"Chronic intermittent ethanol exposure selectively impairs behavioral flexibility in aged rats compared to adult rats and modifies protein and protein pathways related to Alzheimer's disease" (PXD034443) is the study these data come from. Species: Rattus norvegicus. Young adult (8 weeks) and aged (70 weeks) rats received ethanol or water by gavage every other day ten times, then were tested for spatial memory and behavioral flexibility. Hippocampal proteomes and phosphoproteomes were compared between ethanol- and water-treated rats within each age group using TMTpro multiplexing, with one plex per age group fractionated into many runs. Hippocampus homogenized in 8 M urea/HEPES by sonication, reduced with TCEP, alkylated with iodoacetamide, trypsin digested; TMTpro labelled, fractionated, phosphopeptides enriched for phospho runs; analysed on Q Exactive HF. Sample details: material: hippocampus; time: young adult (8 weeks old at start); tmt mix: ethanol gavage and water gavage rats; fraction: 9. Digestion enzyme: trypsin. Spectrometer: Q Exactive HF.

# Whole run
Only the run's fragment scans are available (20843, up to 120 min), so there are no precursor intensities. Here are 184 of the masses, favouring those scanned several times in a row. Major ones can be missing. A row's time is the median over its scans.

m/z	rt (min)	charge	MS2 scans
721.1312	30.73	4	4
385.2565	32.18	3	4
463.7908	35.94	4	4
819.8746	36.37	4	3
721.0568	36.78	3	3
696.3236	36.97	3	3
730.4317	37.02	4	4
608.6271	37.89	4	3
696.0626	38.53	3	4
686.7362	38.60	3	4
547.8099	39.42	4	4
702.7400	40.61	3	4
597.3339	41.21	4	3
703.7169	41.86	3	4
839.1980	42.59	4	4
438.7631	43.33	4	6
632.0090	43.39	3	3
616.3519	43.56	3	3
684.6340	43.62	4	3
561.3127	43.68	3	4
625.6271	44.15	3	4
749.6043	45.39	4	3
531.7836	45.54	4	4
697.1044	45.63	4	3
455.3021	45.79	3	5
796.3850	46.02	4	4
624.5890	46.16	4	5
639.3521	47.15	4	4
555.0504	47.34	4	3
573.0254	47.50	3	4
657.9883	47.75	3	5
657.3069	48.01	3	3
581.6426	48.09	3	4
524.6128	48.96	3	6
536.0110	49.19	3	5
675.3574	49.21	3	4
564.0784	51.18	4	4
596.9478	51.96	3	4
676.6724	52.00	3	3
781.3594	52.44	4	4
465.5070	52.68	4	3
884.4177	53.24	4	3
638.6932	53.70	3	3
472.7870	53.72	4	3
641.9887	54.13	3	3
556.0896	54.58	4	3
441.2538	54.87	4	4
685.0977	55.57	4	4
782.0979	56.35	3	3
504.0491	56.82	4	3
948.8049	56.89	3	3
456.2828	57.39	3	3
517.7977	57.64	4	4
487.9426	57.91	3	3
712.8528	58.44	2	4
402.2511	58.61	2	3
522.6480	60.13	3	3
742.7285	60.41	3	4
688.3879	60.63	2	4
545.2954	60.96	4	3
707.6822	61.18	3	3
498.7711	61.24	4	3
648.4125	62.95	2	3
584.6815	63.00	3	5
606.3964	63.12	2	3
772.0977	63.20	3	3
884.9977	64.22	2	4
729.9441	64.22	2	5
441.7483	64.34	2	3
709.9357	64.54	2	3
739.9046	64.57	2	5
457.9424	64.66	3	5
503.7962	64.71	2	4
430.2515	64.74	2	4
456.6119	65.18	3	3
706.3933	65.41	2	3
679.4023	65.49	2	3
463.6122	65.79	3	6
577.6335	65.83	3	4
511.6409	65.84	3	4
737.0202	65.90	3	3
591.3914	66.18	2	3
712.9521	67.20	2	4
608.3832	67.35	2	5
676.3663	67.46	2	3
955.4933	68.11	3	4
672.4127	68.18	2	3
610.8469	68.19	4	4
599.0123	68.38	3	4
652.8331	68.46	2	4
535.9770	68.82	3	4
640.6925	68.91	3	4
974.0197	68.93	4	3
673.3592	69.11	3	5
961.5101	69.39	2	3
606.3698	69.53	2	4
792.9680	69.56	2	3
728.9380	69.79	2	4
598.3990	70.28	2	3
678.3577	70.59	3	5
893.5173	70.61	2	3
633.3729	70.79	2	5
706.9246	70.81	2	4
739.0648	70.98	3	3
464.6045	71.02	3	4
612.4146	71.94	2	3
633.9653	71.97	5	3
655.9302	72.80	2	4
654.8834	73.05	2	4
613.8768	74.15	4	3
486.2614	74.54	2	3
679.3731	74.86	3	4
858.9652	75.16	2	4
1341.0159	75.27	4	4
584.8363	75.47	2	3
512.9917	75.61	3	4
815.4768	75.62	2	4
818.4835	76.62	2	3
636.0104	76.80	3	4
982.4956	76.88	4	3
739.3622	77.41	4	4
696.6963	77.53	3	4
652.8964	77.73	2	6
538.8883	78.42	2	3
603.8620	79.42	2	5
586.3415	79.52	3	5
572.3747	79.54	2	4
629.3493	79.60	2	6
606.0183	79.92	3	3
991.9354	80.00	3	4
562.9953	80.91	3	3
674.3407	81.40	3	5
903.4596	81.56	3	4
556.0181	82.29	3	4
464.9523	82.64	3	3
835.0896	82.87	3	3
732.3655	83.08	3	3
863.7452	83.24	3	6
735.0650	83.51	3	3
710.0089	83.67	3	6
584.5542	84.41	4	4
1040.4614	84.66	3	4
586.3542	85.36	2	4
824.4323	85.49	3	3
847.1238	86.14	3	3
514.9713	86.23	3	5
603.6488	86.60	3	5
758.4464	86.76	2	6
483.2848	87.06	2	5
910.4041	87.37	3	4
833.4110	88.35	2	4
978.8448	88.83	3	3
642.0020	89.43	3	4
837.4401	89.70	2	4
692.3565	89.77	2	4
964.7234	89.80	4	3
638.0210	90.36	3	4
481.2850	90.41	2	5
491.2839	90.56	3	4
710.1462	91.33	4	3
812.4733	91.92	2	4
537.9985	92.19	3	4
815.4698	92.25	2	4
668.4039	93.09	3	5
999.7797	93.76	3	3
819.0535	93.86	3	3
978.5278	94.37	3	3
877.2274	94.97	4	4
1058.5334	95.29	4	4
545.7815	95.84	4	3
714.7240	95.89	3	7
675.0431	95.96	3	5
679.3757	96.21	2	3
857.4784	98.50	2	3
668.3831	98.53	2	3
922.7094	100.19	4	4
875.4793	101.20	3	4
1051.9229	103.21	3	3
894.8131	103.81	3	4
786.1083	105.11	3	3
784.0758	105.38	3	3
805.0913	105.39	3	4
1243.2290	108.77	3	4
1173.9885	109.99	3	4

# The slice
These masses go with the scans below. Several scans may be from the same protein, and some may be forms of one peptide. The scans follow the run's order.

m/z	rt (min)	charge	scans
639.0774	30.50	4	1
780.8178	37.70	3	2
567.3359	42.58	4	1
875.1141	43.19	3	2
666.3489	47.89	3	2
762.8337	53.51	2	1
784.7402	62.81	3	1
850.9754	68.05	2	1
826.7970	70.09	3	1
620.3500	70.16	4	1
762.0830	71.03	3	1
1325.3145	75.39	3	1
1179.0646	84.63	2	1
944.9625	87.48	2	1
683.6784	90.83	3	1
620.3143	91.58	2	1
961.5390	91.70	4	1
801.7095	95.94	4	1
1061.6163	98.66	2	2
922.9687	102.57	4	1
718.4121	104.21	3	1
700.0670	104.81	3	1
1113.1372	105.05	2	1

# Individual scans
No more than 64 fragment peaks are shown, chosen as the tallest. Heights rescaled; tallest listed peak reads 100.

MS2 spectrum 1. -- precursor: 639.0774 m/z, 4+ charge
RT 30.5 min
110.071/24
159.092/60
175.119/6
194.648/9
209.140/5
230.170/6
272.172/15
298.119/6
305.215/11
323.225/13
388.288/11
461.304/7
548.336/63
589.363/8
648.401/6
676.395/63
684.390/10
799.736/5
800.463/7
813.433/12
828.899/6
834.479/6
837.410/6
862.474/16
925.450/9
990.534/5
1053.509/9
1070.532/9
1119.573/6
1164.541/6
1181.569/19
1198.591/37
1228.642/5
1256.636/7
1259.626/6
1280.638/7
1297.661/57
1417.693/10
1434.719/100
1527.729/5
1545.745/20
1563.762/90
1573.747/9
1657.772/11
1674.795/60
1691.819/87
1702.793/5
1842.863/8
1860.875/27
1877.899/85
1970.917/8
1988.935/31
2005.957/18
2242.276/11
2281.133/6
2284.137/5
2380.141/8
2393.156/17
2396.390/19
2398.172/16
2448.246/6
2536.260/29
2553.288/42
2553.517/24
Matched peaks: y1 +R 175.119, y2 +P 272.172, y5 +QQR 684.390, y6 +E 813.433, y8 +QE 1070.532, y9 +Q 1198.591, y10 +V 1297.661, y11 +H 1434.719, y12 +E 1563.762, y13 +Q 1691.819, y14 +W 1877.899, y15 +Q 2005.957, b2 +DK[TMTpro] 548.336, b3 +Q 676.395, b4 +W 862.474, b5 +Q 990.534, b6 +E 1119.573, b7 +H 1256.636, y7-NH3 925.450, y8-NH3 1053.509, y9-NH3 1181.569, y10-NH3 1280.638, y11-NH3 1417.693, y12-H2O 1545.745, y13-NH3 1674.795, y13-H2O++ 837.410, y14-NH3 1860.875, y15-NH3 1988.935, a3 648.401, a4 834.479, a7 1228.642, precursor 2553.288, imm. H 110.071, imm. W 159.092, tag ion 305.215
Suggested sequence: DK[TMTpro]QWQEHVQQEEQQRPR
Confidence: 98%
Protein: Intersectin-1 (Itsn1, Q9WVE9)

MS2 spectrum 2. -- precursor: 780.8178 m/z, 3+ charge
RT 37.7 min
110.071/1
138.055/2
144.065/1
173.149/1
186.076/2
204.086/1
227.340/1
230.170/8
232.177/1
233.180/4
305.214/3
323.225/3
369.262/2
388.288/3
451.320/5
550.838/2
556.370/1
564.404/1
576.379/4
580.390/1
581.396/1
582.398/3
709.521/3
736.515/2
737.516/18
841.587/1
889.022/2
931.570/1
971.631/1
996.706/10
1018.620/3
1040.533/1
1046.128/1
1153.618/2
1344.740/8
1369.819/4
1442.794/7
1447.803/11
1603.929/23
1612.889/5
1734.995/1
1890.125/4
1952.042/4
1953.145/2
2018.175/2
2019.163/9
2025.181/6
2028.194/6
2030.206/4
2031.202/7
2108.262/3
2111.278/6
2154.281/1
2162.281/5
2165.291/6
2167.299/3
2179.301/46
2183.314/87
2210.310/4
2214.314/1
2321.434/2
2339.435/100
Matched peaks: y1 +K[TMTpro] 451.320, y2 +L 564.404, y3 +K[TMTpro] 996.706, y4++ +D 556.370, y6 +EE 1369.819, y8 +PH 1603.929, b1 +[TMTpro]-K[TMTpro] 737.516, b1++ 369.262, b3 +PH 971.631, b4++ +E 550.838, b6 +ED 1344.740, b7++ +K[TMTpro] 889.022, b8 +L 1890.125, a1 709.521, imm. H 110.071, tag ion 305.214
Suggested sequence: [TMTpro]-K[TMTpro]PHEEDK[TMTpro]LK[TMTpro]
Confidence: 99%
Protein: Intersectin-1 (Itsn1, Q9WVE9)

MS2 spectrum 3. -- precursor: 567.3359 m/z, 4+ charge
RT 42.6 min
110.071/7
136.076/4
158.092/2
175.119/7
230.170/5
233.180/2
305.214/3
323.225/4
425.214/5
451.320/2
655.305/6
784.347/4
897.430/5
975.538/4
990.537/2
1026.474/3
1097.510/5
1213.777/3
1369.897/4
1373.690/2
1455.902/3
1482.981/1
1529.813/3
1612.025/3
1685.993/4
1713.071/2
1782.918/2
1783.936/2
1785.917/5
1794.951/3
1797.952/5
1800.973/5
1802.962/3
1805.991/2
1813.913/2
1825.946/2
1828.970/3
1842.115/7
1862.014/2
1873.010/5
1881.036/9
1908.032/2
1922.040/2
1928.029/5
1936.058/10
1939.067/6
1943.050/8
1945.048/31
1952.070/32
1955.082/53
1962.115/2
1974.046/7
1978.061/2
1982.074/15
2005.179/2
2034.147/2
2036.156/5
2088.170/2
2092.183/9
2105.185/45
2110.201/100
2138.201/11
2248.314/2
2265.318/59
Matched peaks: y1 +R 175.119, y3 +YS 425.214, y5 +TE 655.305, y6 +E 784.347, y7 +I 897.430, y8 +E 1026.474, y9 +A 1097.510, y10 +K[TMTpro] 1529.813, b4 1369.897, b5 +I 1482.981, b6 +E 1612.025, b7 +T 1713.071, b8 +E 1842.115, b9 +Y 2005.179, y1-NH3 158.092, imm. Y 136.076, tag ion 305.214
Suggested sequence: [TMTpro]-K[TMTpro]K[TMTpro]AEIETEYSR
Confidence: 90%
Protein: SLIT-ROBO Rho GTPase-activating protein 1 (Srgap1, F1M287)

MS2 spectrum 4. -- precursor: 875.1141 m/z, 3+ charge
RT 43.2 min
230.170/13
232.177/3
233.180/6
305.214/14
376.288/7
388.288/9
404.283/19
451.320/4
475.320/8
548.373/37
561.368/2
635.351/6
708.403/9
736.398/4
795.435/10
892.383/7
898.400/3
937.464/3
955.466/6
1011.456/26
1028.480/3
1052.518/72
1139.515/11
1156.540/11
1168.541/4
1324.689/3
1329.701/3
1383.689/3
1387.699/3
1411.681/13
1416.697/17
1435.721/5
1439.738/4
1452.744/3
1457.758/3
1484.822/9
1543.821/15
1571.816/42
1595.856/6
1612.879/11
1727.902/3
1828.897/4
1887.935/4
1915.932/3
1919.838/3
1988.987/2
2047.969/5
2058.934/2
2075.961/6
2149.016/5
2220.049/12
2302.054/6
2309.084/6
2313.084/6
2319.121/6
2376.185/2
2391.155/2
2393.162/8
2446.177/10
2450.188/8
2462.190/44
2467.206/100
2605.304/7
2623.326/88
Matched peaks: y1 +K[TMTpro] 451.320, y2 +P 548.373, y3 +C[Carbamidomethyl] 708.403, y4 +S 795.435, y5 +C[Carbamidomethyl] 955.466, y6 +P 1052.518, y7 +K[TMTpro] 1484.822, y8 +Q 1612.879, y9 +D 1727.902, y10 +C[Carbamidomethyl] 1887.935, y11 +T 1988.987, y12 +C[Carbamidomethyl] 2149.016, y13 +A 2220.049, b1 +[TMTpro]-V 404.283, b2 +A 475.320, b3 +C[Carbamidomethyl] 635.351, b4 +T 736.398, b6 +C[Carbamidomethyl]D 1011.456, b7 +Q 1139.515, b8 +K[TMTpro] 1571.816, b10 +PC[Carbamidomethyl] 1828.897, b11 +S 1915.932, b12 +C[Carbamidomethyl] 2075.961, y5-H2O 937.464, y8-NH3 1595.856, b12-NH3 2058.934, a1 376.288, a8 1543.821, a12 2047.969, precursor 2623.326, int(QK[TMTpro]) 561.368, tag ion 305.214
Suggested sequence: [TMTpro]-VAC[Carbamidomethyl]TC[Carbamidomethyl]DQK[TMTpro]PC[Carbamidomethyl]SC[Carbamidomethyl]PK[TMTpro]
Confidence: 99%
Protein: Glutamate decarboxylase 2 (Gad2, Q05683)

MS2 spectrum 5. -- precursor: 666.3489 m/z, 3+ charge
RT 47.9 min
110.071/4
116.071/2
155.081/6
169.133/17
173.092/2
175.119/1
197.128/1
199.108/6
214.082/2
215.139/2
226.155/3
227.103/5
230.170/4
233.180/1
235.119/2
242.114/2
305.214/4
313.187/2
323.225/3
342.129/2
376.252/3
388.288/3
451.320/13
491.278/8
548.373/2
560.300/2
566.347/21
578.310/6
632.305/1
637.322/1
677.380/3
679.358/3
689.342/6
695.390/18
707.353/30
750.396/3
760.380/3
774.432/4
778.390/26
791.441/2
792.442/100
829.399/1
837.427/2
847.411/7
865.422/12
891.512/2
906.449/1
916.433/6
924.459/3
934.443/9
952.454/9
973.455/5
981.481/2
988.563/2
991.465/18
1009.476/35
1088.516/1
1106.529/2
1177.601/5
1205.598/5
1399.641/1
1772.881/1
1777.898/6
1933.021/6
Matched peaks: y1 +K[TMTpro] 451.320, y2 +D 566.347, y3 +E 695.390, y4 +P 792.442, y5 +V 891.512, y6 +P 988.563, b1 +[TMTpro]-A 376.252, b2 +D 491.278, b3 +S 578.310, b4 +E 707.353, b5 +A 778.390, b6 +S 865.422, b7 +S 952.454, b8 +G 1009.476, b9 +P 1106.529, b10 +V 1205.598, y3-H2O 677.380, y4-H2O 774.432, b3-H2O 560.300, b4-H2O 689.342, b5-H2O 760.380, b6-H2O 847.411, b7-H2O 934.443, b8-H2O 991.465, b9-H2O 1088.516, a4 679.358, a5 750.396, a6 837.427, a7 924.459, a8 981.481, a10 1177.601, int(GP) 155.081, int(PV-CO) 169.133, int(PV) 197.128, int(PE-CO) 199.108, int(PE) 227.103, int(SGP) 242.114, int(PED) 342.129, tag ion 305.214
Suggested sequence: [TMTpro]-ADSEASSGPVPEDK[TMTpro]
Confidence: 99%
Protein: SLIT-ROBO Rho GTPase-activating protein 1 (Srgap1, F1M287)

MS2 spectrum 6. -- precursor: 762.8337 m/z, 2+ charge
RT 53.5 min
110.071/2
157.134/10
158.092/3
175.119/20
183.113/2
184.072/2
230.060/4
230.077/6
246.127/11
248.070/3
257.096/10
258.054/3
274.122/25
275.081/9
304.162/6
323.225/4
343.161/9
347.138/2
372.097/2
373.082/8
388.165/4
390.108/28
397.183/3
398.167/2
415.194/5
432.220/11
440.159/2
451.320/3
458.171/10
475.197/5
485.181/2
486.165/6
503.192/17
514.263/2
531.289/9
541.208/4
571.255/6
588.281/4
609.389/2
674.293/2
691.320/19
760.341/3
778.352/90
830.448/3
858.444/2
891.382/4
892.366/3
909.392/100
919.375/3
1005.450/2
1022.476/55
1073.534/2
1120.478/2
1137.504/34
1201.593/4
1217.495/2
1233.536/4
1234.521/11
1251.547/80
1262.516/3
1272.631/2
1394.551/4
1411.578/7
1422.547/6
Matched peaks: nothing assigned
Suggested sequence: unknown

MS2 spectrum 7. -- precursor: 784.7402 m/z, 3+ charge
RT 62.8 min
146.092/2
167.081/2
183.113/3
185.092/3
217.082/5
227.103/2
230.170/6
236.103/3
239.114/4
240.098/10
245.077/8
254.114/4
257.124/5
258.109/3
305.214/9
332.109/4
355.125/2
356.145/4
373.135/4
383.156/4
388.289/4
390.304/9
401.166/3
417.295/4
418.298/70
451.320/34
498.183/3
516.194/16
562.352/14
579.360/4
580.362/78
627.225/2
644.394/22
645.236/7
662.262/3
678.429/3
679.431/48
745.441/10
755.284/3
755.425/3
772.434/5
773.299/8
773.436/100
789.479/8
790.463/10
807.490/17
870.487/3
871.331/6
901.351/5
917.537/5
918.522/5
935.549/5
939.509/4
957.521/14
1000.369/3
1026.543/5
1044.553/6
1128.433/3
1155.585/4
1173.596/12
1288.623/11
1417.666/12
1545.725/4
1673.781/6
Matched peaks: y1 +K[TMTpro] 451.320, y2 +E 580.362, y3 +V 679.431, y4 +Q 807.490, y5 +Q 935.549, b1 +[TMTpro]-L 418.298, b3 +PE 644.394, b4 +E 773.436, b5 +P 870.487, b6 +S 957.521, b7 +S 1044.553, b8 +E 1173.596, b9 +D 1288.623, b10 +E 1417.666, b11 +Q 1545.725, b12 +Q 1673.781, y2-H2O 562.352, y4-H2O 789.479, y4-NH3 790.463, y5-H2O 917.537, y5-NH3 918.522, b4-H2O 755.425, b6-H2O 939.509, b7-H2O 1026.543, b8-H2O 1155.585, a1 390.304, a4 745.441, int(PS-H2O) 167.081, int(PS) 185.092, int(SE) 217.082, int(PE) 227.103, int(EQ-H2O) 240.098, int(ED) 245.077, int(QQ) 257.124, int(EQ) 258.109, int(SED) 332.109, int(DEQ-H2O) 355.125, int(PEE) 356.145, int(DEQ) 373.135, int(EPSS) 401.166, int(PSSED) 516.194, int(PSSEDE) 645.236, tag ion 305.214
Suggested sequence: [TMTpro]-LPEEPSSEDEQQVEK[TMTpro]
Confidence: 99%
Protein: Intersectin-1 (Itsn1, Q9WVE9)

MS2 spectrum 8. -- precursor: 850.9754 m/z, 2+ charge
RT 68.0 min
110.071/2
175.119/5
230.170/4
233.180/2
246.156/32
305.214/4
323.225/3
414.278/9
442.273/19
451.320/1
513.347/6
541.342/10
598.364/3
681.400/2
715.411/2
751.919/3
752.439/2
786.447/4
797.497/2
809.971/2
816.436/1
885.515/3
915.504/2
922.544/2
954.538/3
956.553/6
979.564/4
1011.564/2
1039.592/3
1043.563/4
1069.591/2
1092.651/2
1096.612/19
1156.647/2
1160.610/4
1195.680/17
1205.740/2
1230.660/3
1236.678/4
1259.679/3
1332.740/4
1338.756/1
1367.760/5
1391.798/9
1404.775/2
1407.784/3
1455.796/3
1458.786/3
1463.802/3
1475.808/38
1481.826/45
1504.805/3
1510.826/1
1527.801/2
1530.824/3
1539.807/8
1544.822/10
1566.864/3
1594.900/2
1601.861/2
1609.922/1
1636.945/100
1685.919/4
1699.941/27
Matched peaks: y1 +R 175.119, y2 +A 246.156, y7 715.411, y8 +A 786.447, y9 +V 885.515, y10 +A 956.553, y12 +GM[Oxidation] 1160.610, y13 +V 1259.679, b1 +[TMTpro]-H 442.273, b2 +V 541.342, b3 +G 598.364, b5 +M[Oxidation]A 816.436, b6 +V 915.504, b8 +AG 1043.563, b9 +L 1156.647, b12 +LAD 1455.796, y11-CH4SO 1039.592, y12-CH4SO 1096.612, y13-CH4SO 1195.680, b4-CH4SO 681.400, b5-CH4SO 752.439, b7-CH4SO 922.544, b8-CH4SO 979.564, b9-CH4SO 1092.651, b10-CH4SO 1205.740, b12-CH4SO 1391.798, a1 414.278, a2 513.347, imm. H 110.071, tag ion 305.214
Suggested sequence: [TMTpro]-HVGM[Oxidation]AVAGLLADAR
Confidence: 99%
Protein: Proteasome subunit alpha type-3 (Psma3, P18422)

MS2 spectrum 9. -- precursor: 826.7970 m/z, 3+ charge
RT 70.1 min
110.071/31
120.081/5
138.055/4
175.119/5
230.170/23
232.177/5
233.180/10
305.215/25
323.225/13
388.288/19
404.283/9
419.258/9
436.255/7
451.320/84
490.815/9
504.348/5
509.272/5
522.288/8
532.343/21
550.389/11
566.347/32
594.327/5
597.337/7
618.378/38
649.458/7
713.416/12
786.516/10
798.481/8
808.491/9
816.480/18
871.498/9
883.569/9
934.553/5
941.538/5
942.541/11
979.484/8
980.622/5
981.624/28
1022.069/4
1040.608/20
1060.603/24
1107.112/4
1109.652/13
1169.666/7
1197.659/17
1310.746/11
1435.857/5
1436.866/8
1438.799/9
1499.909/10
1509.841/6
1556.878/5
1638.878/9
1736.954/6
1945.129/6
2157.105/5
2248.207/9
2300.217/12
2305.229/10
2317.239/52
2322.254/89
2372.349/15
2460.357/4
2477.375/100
Matched peaks: y1 +K[TMTpro] 451.320, y5 871.498, y10 1499.909, y15++ 1022.069, b1 +[TMTpro]-M 436.255, b6 979.484, imm. H 110.071, imm. F 120.081, tag ion 305.215
Suggested sequence: [TMTpro]-MSVQNDVLIFRPEHGK[TMTpro]
Confidence: 90%
Protein: Ankyrin 3 (Ank3, A0ABK0M8U1)

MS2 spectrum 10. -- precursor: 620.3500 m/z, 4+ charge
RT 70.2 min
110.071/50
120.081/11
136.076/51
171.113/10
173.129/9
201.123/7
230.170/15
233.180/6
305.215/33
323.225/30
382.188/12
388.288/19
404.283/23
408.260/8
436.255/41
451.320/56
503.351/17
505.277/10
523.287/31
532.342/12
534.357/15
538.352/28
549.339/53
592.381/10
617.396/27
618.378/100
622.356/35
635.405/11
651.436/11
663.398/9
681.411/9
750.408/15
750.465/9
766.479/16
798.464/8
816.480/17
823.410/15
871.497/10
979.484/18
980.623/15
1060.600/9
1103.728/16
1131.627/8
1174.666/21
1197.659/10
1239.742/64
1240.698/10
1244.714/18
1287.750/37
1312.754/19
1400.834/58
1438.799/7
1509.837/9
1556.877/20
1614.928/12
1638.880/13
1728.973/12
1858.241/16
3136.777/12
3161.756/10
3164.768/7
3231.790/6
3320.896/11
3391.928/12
The same neutral mass as scan 9, at another charge and at about the same time. Recurring here: that scan's b1, b6, y1 and y5.
Matched peaks: y1 +K[TMTpro] 451.320, y5 871.497, y7 +FR 1174.666, y8 +I 1287.750, y9 +L 1400.834, y11 +DV 1614.928, y12 +N 1728.973, b1 +[TMTpro]-M 436.255, b2 +S 523.287, b3 +V 622.356, b4 +Q 750.408, b6 +ND 979.484, b2-H2O 505.277, a1 408.260, imm. H 110.071, imm. F 120.081, tag ion 305.215
Suggested sequence: [TMTpro]-MSVQNDVLIFRPEHGK[TMTpro]
Confidence: 99%
Protein: Ankyrin 3 (Ank3, A0ABK0M8U1)

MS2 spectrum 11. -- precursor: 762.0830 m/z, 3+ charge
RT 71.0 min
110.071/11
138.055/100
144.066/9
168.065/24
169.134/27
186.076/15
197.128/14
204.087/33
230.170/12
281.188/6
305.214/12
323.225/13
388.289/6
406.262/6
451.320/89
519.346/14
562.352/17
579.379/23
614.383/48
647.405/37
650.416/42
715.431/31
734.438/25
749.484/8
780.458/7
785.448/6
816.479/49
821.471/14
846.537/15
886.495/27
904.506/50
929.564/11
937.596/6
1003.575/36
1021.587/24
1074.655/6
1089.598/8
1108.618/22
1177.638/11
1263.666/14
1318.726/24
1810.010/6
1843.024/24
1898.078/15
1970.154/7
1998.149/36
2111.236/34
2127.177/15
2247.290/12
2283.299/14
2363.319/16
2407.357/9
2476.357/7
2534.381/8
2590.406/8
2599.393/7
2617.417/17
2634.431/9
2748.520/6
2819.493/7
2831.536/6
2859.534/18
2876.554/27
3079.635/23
Matched peaks: y1 +K[TMTpro] 451.320, y2 +Y 614.383, y3 +T 715.431, y4 +T 816.479, y5 +I 929.564, y6 +C[Carbamidomethyl] 1089.598, y8 +SS 1263.666, b1 +[TMTpro]-T 406.262, b2 +I 519.346, b3 +Q 647.405, b4 +S 734.438, b5 +S 821.471, b7 +TV 1021.587, b8 +S 1108.618, b6-H2O 904.506, b7-H2O 1003.575, b9-H2O 1177.638, tag ion 305.214
Suggested sequence: [TMTpro]-TIQSSTVSSC[Carbamidomethyl]ITTYK[TMTpro]
Confidence: 99%
Protein: a variant or close relative of Disks large-associated protein 1 (Dlgap1, P97836)

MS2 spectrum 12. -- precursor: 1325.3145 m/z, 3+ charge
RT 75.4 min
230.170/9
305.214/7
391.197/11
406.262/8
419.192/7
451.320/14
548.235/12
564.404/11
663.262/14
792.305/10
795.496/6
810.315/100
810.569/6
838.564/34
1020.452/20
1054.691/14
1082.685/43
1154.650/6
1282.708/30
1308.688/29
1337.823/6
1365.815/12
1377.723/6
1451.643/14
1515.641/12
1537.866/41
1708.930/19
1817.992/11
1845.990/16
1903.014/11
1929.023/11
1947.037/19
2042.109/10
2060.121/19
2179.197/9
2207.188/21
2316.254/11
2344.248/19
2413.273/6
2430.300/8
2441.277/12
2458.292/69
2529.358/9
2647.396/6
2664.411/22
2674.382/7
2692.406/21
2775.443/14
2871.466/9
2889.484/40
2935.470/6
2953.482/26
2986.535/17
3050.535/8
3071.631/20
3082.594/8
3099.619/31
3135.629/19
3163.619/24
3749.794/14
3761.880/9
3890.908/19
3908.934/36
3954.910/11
Matched peaks: y7 810.315, y9 +PL 1020.452, y13 1515.641, b1 +[TMTpro]-T 406.262, b2 +K[TMTpro] 838.564, b4 +PF 1082.685, b6 +PW 1365.815, b8 +GD 1537.866, b10 +GN 1708.930, b11 +H 1845.990, b12 +T 1947.037, b13 +L 2060.121, b14 +F 2207.188, b15 +H 2344.248, b16 +N 2458.292, b18 +PH 2692.406, b20 +M[Oxidation]N 2953.482, b21 +P 3050.535, b22 +L 3163.619, y7-H2O 792.305, y13-CH4SO 1451.643, b12-H2O 1929.023, b13-H2O 2042.109, b16-NH3 2441.277, b18-H2O 2674.382, b19-CH4SO 2775.443, b20-CH4SO 2889.484, b20-H2O 2935.470, b21-CH4SO 2986.535, b22-CH4SO 3099.619, b28-CH4SO 3761.880, a2 810.569, a4 1054.691, a6 1337.823, a11 1817.992, a14 2179.197, a15 2316.254, a16 2430.300, a18 2664.411, a22 3135.629, int(PTGY) 419.192, int(PTGYE) 548.235, int(PTGYED) 663.262, tag ion 305.214
Suggested sequence: [TMTpro]-TK[TMTpro]PFPWGDGNHTLFHNPHM[Oxidation]NPLPTGYEDE as its M+1 isotope
Confidence: 90%
Protein: Cytochrome c oxidase subunit 6A1, mitochondrial (Cox6a1, P10818)

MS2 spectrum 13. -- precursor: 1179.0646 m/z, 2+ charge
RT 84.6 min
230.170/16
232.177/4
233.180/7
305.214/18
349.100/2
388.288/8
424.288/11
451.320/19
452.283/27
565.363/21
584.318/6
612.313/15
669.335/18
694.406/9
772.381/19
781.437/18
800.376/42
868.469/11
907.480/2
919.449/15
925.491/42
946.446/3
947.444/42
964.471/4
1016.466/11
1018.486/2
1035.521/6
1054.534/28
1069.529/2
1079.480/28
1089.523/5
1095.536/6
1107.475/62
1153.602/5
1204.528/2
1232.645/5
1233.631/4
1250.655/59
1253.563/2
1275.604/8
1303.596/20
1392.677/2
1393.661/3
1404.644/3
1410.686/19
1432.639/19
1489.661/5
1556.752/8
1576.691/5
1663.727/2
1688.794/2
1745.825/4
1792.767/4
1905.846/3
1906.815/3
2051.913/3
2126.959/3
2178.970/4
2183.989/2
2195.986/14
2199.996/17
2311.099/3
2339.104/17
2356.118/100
Matched peaks: y1 +K[TMTpro] 451.320, y2 +N 565.363, y3 +E 694.406, y4 +S 781.437, y5 +S 868.469, y6 +G 925.491, y7 +E 1054.534, y8 +V 1153.602, y9 +P 1250.655, y10 +C[Carbamidomethyl] 1410.686, y12 +MF 1688.794, y13 +G 1745.825, y14 +C[Carbamidomethyl] 1905.846, b1 +[TMTpro]-F 452.283, b2 +C[Carbamidomethyl] 612.313, b3 +G 669.335, b4 +M 800.376, b5 +F 947.444, b6 +C[Carbamidomethyl] 1107.475, b7 +P 1204.528, b8 +V 1303.596, b9 +E 1432.639, b10 +G 1489.661, b11 +S 1576.691, b12 +S 1663.727, b13 +E 1792.767, b14 +N 1906.815, y6-H2O 907.480, y9-H2O 1232.645, y9-NH3 1233.631, y10-H2O 1392.677, y10-NH3 1393.661, a1 424.288, a2 584.318, a4 772.381, a5 919.449, a6 1079.480, a8 1275.604, a9 1404.644, int(C[Carbamidomethyl]GM) 349.100, tag ion 305.214
Suggested sequence: [TMTpro]-FC[Carbamidomethyl]GMFC[Carbamidomethyl]PVEGSSENK[TMTpro]
Confidence: 99%
Protein: Dihydropyrimidinase-related protein 2 (Dpysl2, A0A8I6ANE0)

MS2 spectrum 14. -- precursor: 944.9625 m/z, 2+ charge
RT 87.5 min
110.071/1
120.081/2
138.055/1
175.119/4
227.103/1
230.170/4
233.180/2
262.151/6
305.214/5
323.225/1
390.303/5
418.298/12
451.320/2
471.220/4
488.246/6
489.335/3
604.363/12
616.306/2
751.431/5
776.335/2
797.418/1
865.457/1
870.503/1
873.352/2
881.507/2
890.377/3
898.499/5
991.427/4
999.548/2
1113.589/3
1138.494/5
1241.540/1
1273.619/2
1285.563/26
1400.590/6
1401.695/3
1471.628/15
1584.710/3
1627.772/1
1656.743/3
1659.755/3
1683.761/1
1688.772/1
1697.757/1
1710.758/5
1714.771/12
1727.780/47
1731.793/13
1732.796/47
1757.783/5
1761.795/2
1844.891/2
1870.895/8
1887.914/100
Matched peaks: y1 +R 175.119, y2 +S 262.151, y4 +PE 488.246, y5 +Q 616.306, y6 +C[Carbamidomethyl] 776.335, y7 +N 890.377, y8 +T 991.427, y9 +F 1138.494, y10 +F 1285.563, y11 +D 1400.590, y12 +A 1471.628, b1 +[TMTpro]-L 418.298, b2 +A 489.335, b3 +D 604.363, b4 +F 751.431, b5 +F 898.499, b6 +T 999.548, b7 +N 1113.589, b8 +C[Carbamidomethyl] 1273.619, b11 +QPE 1627.772, y4-NH3 471.220, y7-NH3 873.352, a1 390.303, a5 870.503, imm. F 120.081, tag ion 305.214
Suggested sequence: [TMTpro]-LADFFTNC[Carbamidomethyl]QPESR
Confidence: 99%
Protein: GDNF family receptor alpha-1 (Gfra1, Q62997)

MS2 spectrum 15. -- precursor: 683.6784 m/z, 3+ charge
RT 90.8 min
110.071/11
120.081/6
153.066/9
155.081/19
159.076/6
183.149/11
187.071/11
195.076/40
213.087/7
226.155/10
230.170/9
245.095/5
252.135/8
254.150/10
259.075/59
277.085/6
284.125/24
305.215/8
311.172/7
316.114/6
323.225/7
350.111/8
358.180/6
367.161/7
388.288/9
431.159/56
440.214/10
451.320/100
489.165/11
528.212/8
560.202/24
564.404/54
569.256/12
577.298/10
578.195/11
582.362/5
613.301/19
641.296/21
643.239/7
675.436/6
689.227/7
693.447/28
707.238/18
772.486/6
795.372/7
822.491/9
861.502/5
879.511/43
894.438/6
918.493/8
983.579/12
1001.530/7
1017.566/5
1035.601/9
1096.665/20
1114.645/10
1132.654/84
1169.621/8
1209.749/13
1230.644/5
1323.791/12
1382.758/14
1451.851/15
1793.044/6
Matched peaks: y1 +K[TMTpro] 451.320, y2 +L 564.404, y3 +E 693.447, y4 +E 822.491, y5 +G 879.511, y7 +GV 1035.601, y8 +P 1132.654, b2 +[Acetyl]-SM[Oxidation] 277.085, b4 +PD 489.165, b5 +A 560.202, b6 +M[Oxidation] 707.238, y3-H2O 675.436, y5-H2O 861.502, y8-H2O 1114.645, b2-CH4SO 213.087, b2-H2O 259.075, b6-CH4SO 643.239, b6-H2O 689.227, int(PG) 155.081, int(DA-CO) 159.076, int(DA) 187.071, int(M[Oxidation]P) 245.095, int(PGV) 254.150, int(PDA) 284.125, int(PGVG) 311.172, int(GEE) 316.114, int(M[Oxidation]PL) 358.180, int(M[Oxidation]PDA) 431.159, int(PGVGE) 440.214, int(PDAM[Oxidation]P) 528.212, int(PGVGEE) 569.256, int(PDAM[Oxidation]PL) 641.296, tag ion 305.215
Suggested sequence: [Acetyl]-SM[Oxidation]PDAM[Oxidation]PLPGVGEELK[TMTpro]
Confidence: 99%
Protein: Adenosylhomocysteinase-like 1 (Ahcyl1, A0A8L2UQN5)

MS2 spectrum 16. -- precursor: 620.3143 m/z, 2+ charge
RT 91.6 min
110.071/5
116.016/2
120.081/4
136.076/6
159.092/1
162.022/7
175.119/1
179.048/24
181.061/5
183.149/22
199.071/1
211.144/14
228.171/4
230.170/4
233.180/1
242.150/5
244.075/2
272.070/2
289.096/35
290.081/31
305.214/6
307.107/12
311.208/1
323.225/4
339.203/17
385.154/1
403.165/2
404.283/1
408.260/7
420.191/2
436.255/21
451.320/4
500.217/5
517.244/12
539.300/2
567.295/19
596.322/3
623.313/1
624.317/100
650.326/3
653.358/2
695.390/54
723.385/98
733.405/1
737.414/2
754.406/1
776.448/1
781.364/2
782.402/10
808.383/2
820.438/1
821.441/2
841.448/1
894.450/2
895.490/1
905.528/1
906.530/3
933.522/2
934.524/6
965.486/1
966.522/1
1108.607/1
Matched peaks: y1 +C[Carbamidomethyl] 179.048, y2 +Q 307.107, y3 +L 420.191, y4 +P 517.244, b1 +[TMTpro]-M 436.255, b2 +M 567.295, b3 +G 624.317, b4 +V 723.385, b5 +P 820.438, b6 +L 933.522, y2-H2O 289.096, y2-NH3 290.081, y3-NH3 403.165, y4-NH3 500.217, a1 408.260, a2 539.300, a3 596.322, a4 695.390, a6 905.528, int(PL-CO) 183.149, int(PL) 211.144, int(LQ) 242.150, int(PLQ) 339.203, tag ion 305.214
Suggested sequence: [TMTpro]-MMGVPLQC[Carbamidomethyl]
Confidence: 99%
Protein: Glutamate decarboxylase 2 (Gad2, Q05683)

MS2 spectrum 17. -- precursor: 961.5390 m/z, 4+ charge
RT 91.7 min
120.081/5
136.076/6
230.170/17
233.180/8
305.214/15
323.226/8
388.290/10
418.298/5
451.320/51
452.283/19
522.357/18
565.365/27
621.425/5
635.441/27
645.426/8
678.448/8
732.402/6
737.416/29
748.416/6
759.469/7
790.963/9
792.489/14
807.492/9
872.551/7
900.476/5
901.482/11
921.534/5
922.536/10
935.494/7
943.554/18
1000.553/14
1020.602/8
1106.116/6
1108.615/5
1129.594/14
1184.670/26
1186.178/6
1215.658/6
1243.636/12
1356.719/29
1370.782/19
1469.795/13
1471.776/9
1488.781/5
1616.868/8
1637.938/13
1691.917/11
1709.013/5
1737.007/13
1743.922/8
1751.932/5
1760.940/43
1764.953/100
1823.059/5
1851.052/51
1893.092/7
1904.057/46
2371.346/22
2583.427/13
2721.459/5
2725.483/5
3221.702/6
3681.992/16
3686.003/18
Matched peaks: y1 +K[TMTpro] 451.320, y2 +A 522.357, y3 +V 621.425, b3 +[TMTpro]-QLV 645.426, b4 +N 759.469, b5 +I 872.551, y8-NH3 1215.658, imm. Y 136.076, tag ion 305.214
Suggested sequence: [TMTpro]-QLVNIC[Carbamidomethyl]INPDPEK[TMTpro]RPDIAYVYDVAK[TMTpro]
Confidence: 90%
Protein: Serine/threonine-protein kinase Nek7 (Nek7, D3ZBE5)

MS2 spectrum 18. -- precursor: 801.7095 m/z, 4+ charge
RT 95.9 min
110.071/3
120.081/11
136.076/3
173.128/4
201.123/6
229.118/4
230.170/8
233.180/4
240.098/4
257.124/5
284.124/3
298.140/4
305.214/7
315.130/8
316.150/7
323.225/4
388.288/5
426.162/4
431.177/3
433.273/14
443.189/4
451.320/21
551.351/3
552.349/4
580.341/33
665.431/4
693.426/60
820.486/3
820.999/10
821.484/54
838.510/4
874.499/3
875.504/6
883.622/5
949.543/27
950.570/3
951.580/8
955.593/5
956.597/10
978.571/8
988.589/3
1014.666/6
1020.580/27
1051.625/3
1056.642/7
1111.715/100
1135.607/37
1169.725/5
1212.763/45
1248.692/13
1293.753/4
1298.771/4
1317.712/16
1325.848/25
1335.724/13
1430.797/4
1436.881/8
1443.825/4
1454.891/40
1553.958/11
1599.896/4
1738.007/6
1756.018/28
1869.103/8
Matched peaks: y1 +K[TMTpro] 451.320, y2 +K[TMTpro] 883.622, y3 +M 1014.666, y4 +P 1111.715, y5 +T 1212.763, y6 +L 1325.848, y7 +E 1454.891, y8 +V 1553.958, y9++ +S 820.999, y10 +D 1756.018, y11 +I 1869.103, y12++ +S 978.571, y18+++ 875.504, b1 +[TMTpro]-Q 433.273, b2 +F 580.341, b3 +L 693.426, b4 +Q 821.484, b5 +Q 949.543, b6 +A 1020.580, b7 +D 1135.607, b8 +L 1248.692, b9 +S 1335.724, y7-H2O 1436.881, y10-H2O 1738.007, b9-H2O 1317.712, b10-H2O 1430.797, a2 552.349, a3 665.431, int(LS-CO) 173.128, int(LS) 201.123, int(DL) 229.118, int(QQ) 257.124, int(DLS-H2O) 298.140, int(QAD) 315.130, int(DLS) 316.150, int(DSVE) 431.177, int(QQAD) 443.189, imm. F 120.081, tag ion 305.214
Suggested sequence: [TMTpro]-QFLQQADLSIDSVELTPMK[TMTpro]K[TMTpro]
Confidence: 99%
Protein: Hyccin PI4KA lipid kinase complex subunit 2 (Hycc2, A0ABK0LQQ4)

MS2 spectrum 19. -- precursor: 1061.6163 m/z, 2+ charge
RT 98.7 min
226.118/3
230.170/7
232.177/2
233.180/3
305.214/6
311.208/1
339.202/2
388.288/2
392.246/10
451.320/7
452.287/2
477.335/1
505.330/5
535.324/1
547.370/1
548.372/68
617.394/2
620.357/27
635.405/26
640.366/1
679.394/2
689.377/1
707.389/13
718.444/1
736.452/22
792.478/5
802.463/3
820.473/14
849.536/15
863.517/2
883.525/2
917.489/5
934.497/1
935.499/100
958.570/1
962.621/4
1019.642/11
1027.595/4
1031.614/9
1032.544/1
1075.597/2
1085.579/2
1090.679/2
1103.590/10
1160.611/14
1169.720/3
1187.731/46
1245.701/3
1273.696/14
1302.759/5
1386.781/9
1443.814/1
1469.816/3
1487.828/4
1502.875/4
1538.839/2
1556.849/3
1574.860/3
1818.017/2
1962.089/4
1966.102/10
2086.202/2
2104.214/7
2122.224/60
Matched peaks: y1 +K[TMTpro] 451.320, y2 +P 548.372, y3 +S 635.405, y4 +T 736.452, y5 +L 849.536, y6 +L 962.621, y7 +G 1019.642, y8 +A 1090.679, y9 +P 1187.731, y10 +D 1302.759, y12 +SL 1502.875, b1 +[TMTpro]-S 392.246, b2 +L 505.330, b3 +D 620.357, b4 +S 707.389, b5 +L 820.473, b6 +D 935.499, b7 +P 1032.544, b8 +A 1103.590, b9 +G 1160.611, b10 +L 1273.696, b11 +L 1386.781, b12 +T 1487.828, b13 +S 1574.860, y3-H2O 617.394, y4-H2O 718.444, y9-H2O 1169.720, b4-H2O 689.377, b5-H2O 802.463, b6-H2O 917.489, b8-H2O 1085.579, b12-H2O 1469.816, b13-H2O 1556.849, a2 477.335, a4 679.394, a5 792.478, a8 1075.597, a10 1245.701, precursor 2122.224, int(PAG) 226.118, int(PAGL) 339.202, int(PAGLL) 452.287, tag ion 305.214
Suggested sequence: [TMTpro]-SLDSLDPAGLLTSPK[TMTpro]
Confidence: 99%
Protein: Disks large-associated protein 1 (Dlgap1, P97836)

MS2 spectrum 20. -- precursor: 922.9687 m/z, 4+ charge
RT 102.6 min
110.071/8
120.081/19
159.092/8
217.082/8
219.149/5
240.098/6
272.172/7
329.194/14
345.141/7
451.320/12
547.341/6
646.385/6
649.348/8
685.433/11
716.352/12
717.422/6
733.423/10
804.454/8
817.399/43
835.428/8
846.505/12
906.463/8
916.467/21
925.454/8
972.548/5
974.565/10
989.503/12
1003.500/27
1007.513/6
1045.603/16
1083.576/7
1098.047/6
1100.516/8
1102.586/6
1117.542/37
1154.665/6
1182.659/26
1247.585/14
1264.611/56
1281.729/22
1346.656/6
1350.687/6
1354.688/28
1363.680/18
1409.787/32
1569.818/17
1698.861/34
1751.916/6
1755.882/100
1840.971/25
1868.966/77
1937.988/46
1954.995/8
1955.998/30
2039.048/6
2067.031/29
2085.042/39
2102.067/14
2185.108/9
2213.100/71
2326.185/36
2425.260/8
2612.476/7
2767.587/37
Matched peaks: y2 +PR 272.172, y3 +G 329.194, y6 +NC[Carbamidomethyl]L 716.352, y7 +T 817.399, y8 +V 916.467, y9 +S 1003.500, y10 +N 1117.542, y11 +F 1264.611, y12 +V 1363.680, b2 +[TMTpro]-LE 547.341, b3 +W 733.423, b4 +I 846.505, b5 +Q 974.565, b6 +A 1045.603, b7 +H 1182.659, b8 +V 1281.729, b9 +Q 1409.787, b10 +C[Carbamidomethyl] 1569.818, b11 +E 1698.861, b12 +G 1755.882, b13 +L 1868.966, b14 +S 1955.998, b15 +E 2085.042, b16 +Q 2213.100, b17 +L 2326.185, b18 +V 2425.260, y10-NH3 1100.516, y11-NH3 1247.585, y12-NH3 1346.656, b14-H2O 1937.988, b15-H2O 2067.031, b16-H2O++ 1098.047, a7 1154.665, a13 1840.971, a16 2185.108, int(SE) 217.082, int(SEQ) 345.141, imm. H 110.071, imm. F 120.081, imm. W 159.092
Suggested sequence: [TMTpro]-LEWIQAHVQC[Carbamidomethyl]EGLSEQLVFNSVTNC[Carbamidomethyl]LGPR
Confidence: 99%
Protein: Intersectin-1 (Itsn1, Q9WVE9)

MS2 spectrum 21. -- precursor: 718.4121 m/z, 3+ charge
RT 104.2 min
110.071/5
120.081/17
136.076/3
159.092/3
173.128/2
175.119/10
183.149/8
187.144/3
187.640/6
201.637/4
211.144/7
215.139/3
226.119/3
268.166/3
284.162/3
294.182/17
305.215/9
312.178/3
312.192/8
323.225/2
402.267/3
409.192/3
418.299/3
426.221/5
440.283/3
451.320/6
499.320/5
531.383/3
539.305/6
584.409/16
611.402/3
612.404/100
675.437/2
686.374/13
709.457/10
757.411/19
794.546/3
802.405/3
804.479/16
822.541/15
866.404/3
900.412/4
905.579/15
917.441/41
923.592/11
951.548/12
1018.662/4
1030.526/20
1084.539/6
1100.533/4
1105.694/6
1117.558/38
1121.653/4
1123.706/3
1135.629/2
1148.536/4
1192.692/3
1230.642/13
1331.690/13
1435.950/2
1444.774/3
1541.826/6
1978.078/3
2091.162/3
Matched peaks: y1 +R 175.119, y2 +H 312.178, y3 +N 426.221, y4 +L 539.305, y5 +F 686.374, y6 +A 757.411, y7 +C[Carbamidomethyl] 917.441, y8 +L 1030.526, y9 +S 1117.558, y10 +L 1230.642, y11 +T 1331.690, y12 +L 1444.774, y13 +P 1541.826, b1 +[TMTpro]-P 402.267, b2 +P 499.320, b3 +L 612.404, b4 +P 709.457, b5 +L 822.541, b6 +T 923.592, b8 +LS 1123.706, y3-NH3 409.192, y7-NH3 900.412, y9-NH3 1100.533, b6-H2O 905.579, b7-H2O 1018.662, b8-H2O 1105.694, a3 584.409, a5 794.546, int(PL-CO) 183.149, int(LT-CO) 187.144, int(PL) 211.144, int(LT) 215.139, int(PLT-H2O) 294.182, int(PLT) 312.192, imm. H 110.071, imm. F 120.081, tag ion 305.215
Suggested sequence: [TMTpro]-PPLPLTLSLC[Carbamidomethyl]AFLNHR
Confidence: 99%
Protein: Mitochondrial import receptor subunit TOM40 homolog (Tomm40, Q75Q40)

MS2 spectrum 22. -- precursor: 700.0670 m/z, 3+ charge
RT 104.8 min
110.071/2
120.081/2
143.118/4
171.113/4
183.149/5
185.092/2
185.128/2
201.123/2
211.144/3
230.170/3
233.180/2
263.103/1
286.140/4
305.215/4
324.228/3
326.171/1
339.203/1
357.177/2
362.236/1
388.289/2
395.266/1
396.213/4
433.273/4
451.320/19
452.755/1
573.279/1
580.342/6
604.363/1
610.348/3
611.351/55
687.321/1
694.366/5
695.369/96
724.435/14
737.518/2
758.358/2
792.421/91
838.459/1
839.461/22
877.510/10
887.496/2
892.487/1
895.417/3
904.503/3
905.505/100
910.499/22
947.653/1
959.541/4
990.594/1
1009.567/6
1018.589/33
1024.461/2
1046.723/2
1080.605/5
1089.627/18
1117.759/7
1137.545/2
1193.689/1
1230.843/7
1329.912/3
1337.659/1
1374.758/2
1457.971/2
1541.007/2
Matched peaks: y1 +K[TMTpro] 451.320, y2 +C[Carbamidomethyl] 611.351, y3 +I 724.435, y4 +D 839.461, y5 +A 910.499, y6 +V 1009.567, y7 +A 1080.605, y8 +L 1193.689, b1 +[TMTpro]-G 362.236, b2 +A 433.273, b3 +F 580.342, b4 +D 695.369, b5 +P 792.421, b6 +L 905.505, b7 +L 1018.589, b8 +A 1089.627, b11 +VAD 1374.758, y5-H2O 892.487, b6-H2O 887.496, a6 877.510, a7 990.594, int(AV-CO) 143.118, int(AV) 171.113, int(PL-CO) 183.149, int(LA) 185.128, int(PL) 211.144, int(FD) 263.103, int(VAD) 286.140, int(PLL) 324.228, int(DPL) 326.171, int(AVAD) 357.177, int(PLLA) 395.266, imm. F 120.081, tag ion 305.215
Suggested sequence: [TMTpro]-GAFDPLLAVADIC[Carbamidomethyl]K[TMTpro]
Confidence: 99%
Protein: Glutamate decarboxylase 2 (Gad2, Q05683)

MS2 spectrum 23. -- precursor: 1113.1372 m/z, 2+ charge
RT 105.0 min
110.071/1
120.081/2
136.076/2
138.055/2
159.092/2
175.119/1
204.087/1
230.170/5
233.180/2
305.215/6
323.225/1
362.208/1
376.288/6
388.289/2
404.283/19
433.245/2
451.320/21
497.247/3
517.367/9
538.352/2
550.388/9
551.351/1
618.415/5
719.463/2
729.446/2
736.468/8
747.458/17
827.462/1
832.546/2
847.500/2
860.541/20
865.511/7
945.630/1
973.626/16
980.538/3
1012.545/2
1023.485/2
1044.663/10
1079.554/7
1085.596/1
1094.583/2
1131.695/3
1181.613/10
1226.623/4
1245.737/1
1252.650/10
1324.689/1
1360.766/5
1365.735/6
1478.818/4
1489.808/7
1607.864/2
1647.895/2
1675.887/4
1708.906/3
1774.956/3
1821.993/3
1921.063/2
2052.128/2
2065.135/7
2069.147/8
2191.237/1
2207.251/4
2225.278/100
Matched peaks: y1 +K[TMTpro] 451.320, y2 +V 550.388, y3 +W 736.468, y4 +E 865.511, y5 +D 980.538, y6 +N 1094.583, y7 +S 1181.613, y8 +A 1252.650, y9 +L 1365.735, y10 +L 1478.818, y11 +E 1607.864, y12 +T 1708.906, y13 +L 1821.993, b1 +[TMTpro]-V 404.283, b2 +L 517.367, b3 +T 618.415, b4 +E 747.458, b5 +L 860.541, b6 +L 973.626, b7 +A 1044.663, b8 +S 1131.695, b9 +N 1245.737, b10 +D 1360.766, b11 +E 1489.808, b12 +W 1675.887, b13 +V 1774.956, y4-H2O 847.500, b4-H2O 729.446, a1 376.288, a4 719.463, a5 832.546, a6 945.630, a12 1647.895, precursor 2225.278, imm. W 159.092, tag ion 305.215
Suggested sequence: [TMTpro]-VLTELLASNDEWVK[TMTpro]
Confidence: 99%
Protein: Ankyrin 3 (Ank3, A0ABK0M8U1)

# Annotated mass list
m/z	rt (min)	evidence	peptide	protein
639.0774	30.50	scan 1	DK[TMTpro]QWQEHVQQEEQQRPR	Itsn1
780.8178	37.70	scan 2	[TMTpro]-K[TMTpro]PHEEDK[TMTpro]LK[TMTpro]	Itsn1
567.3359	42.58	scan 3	[TMTpro]-K[TMTpro]K[TMTpro]AEIETEYSR	Srgap1
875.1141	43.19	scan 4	[TMTpro]-VAC[Carbamidomethyl]TC[Carbamidomethyl]DQK[TMTpro]PC[Carbamidomethyl]SC[Carbamidomethyl]PK[TMTpro]	Gad2
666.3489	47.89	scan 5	[TMTpro]-ADSEASSGPVPEDK[TMTpro]	Srgap1
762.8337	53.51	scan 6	unassigned	-
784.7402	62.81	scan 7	[TMTpro]-LPEEPSSEDEQQVEK[TMTpro]	Itsn1
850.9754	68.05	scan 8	[TMTpro]-HVGM[Oxidation]AVAGLLADAR	Psma3
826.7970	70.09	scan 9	[TMTpro]-MSVQNDVLIFRPEHGK[TMTpro]	Ank3
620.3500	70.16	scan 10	[TMTpro]-MSVQNDVLIFRPEHGK[TMTpro]	Ank3
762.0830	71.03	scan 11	[TMTpro]-TIQSSTVSSC[Carbamidomethyl]ITTYK[TMTpro]	a variant or close relative of Dlgap1
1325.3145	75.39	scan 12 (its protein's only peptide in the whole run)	[TMTpro]-TK[TMTpro]PFPWGDGNHTLFHNPHM[Oxidation]NPLPTGYEDE as its M+1 isotope	Cox6a1 (rests on one peptide)
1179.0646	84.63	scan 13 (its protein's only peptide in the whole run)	[TMTpro]-FC[Carbamidomethyl]GMFC[Carbamidomethyl]PVEGSSENK[TMTpro]	Dpysl2 (rests on one peptide)
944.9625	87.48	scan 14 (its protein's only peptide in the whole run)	[TMTpro]-LADFFTNC[Carbamidomethyl]QPESR	Gfra1 (rests on one peptide)
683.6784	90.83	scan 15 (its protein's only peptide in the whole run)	[Acetyl]-SM[Oxidation]PDAM[Oxidation]PLPGVGEELK[TMTpro]	Ahcyl1 (rests on one peptide)
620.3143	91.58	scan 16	[TMTpro]-MMGVPLQC[Carbamidomethyl]	Gad2
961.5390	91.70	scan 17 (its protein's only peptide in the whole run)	[TMTpro]-QLVNIC[Carbamidomethyl]INPDPEK[TMTpro]RPDIAYVYDVAK[TMTpro]	Nek7 (rests on one peptide)
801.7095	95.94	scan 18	[TMTpro]-QFLQQADLSIDSVELTPMK[TMTpro]K[TMTpro]	Hycc2
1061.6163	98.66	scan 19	[TMTpro]-SLDSLDPAGLLTSPK[TMTpro]	Dlgap1
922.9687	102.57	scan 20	[TMTpro]-LEWIQAHVQC[Carbamidomethyl]EGLSEQLVFNSVTNC[Carbamidomethyl]LGPR	Itsn1
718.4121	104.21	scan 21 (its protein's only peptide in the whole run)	[TMTpro]-PPLPLTLSLC[Carbamidomethyl]AFLNHR	Tomm40 (rests on one peptide)
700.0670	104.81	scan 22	[TMTpro]-GAFDPLLAVADIC[Carbamidomethyl]K[TMTpro]	Gad2
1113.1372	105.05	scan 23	[TMTpro]-VLTELLASNDEWVK[TMTpro]	Ank3

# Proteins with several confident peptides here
- Scans 1, 2, 7 and 20: 4 peptides of Intersectin-1 (Itsn1, Q9WVE9). These scans cover residues 329-343, 656-681 and 1425-1453 of its 1713 residues.
- Scans 3 and 5: 2 peptides of SLIT-ROBO Rho GTPase-activating protein 1 (Srgap1, F1M287). These scans cover residues 55-65 and 814-827 of its 1085 residues.
- Scans 4, 16 and 22: 3 peptides of Glutamate decarboxylase 2 (Gad2, Q05683). These scans cover residues 71-84, 342-355 and 397-404 of its 585 residues.
- Scans 9, 10 and 23: 2 peptides of Ankyrin 3 (Ank3, A0ABK0M8U1). These scans cover residues 2588-2601 and 2731-2746 of its 4292 residues.
- Scans 11 and 19: 2 peptides of Disks large-associated protein 1 (Dlgap1, P97836) or of its close relatives.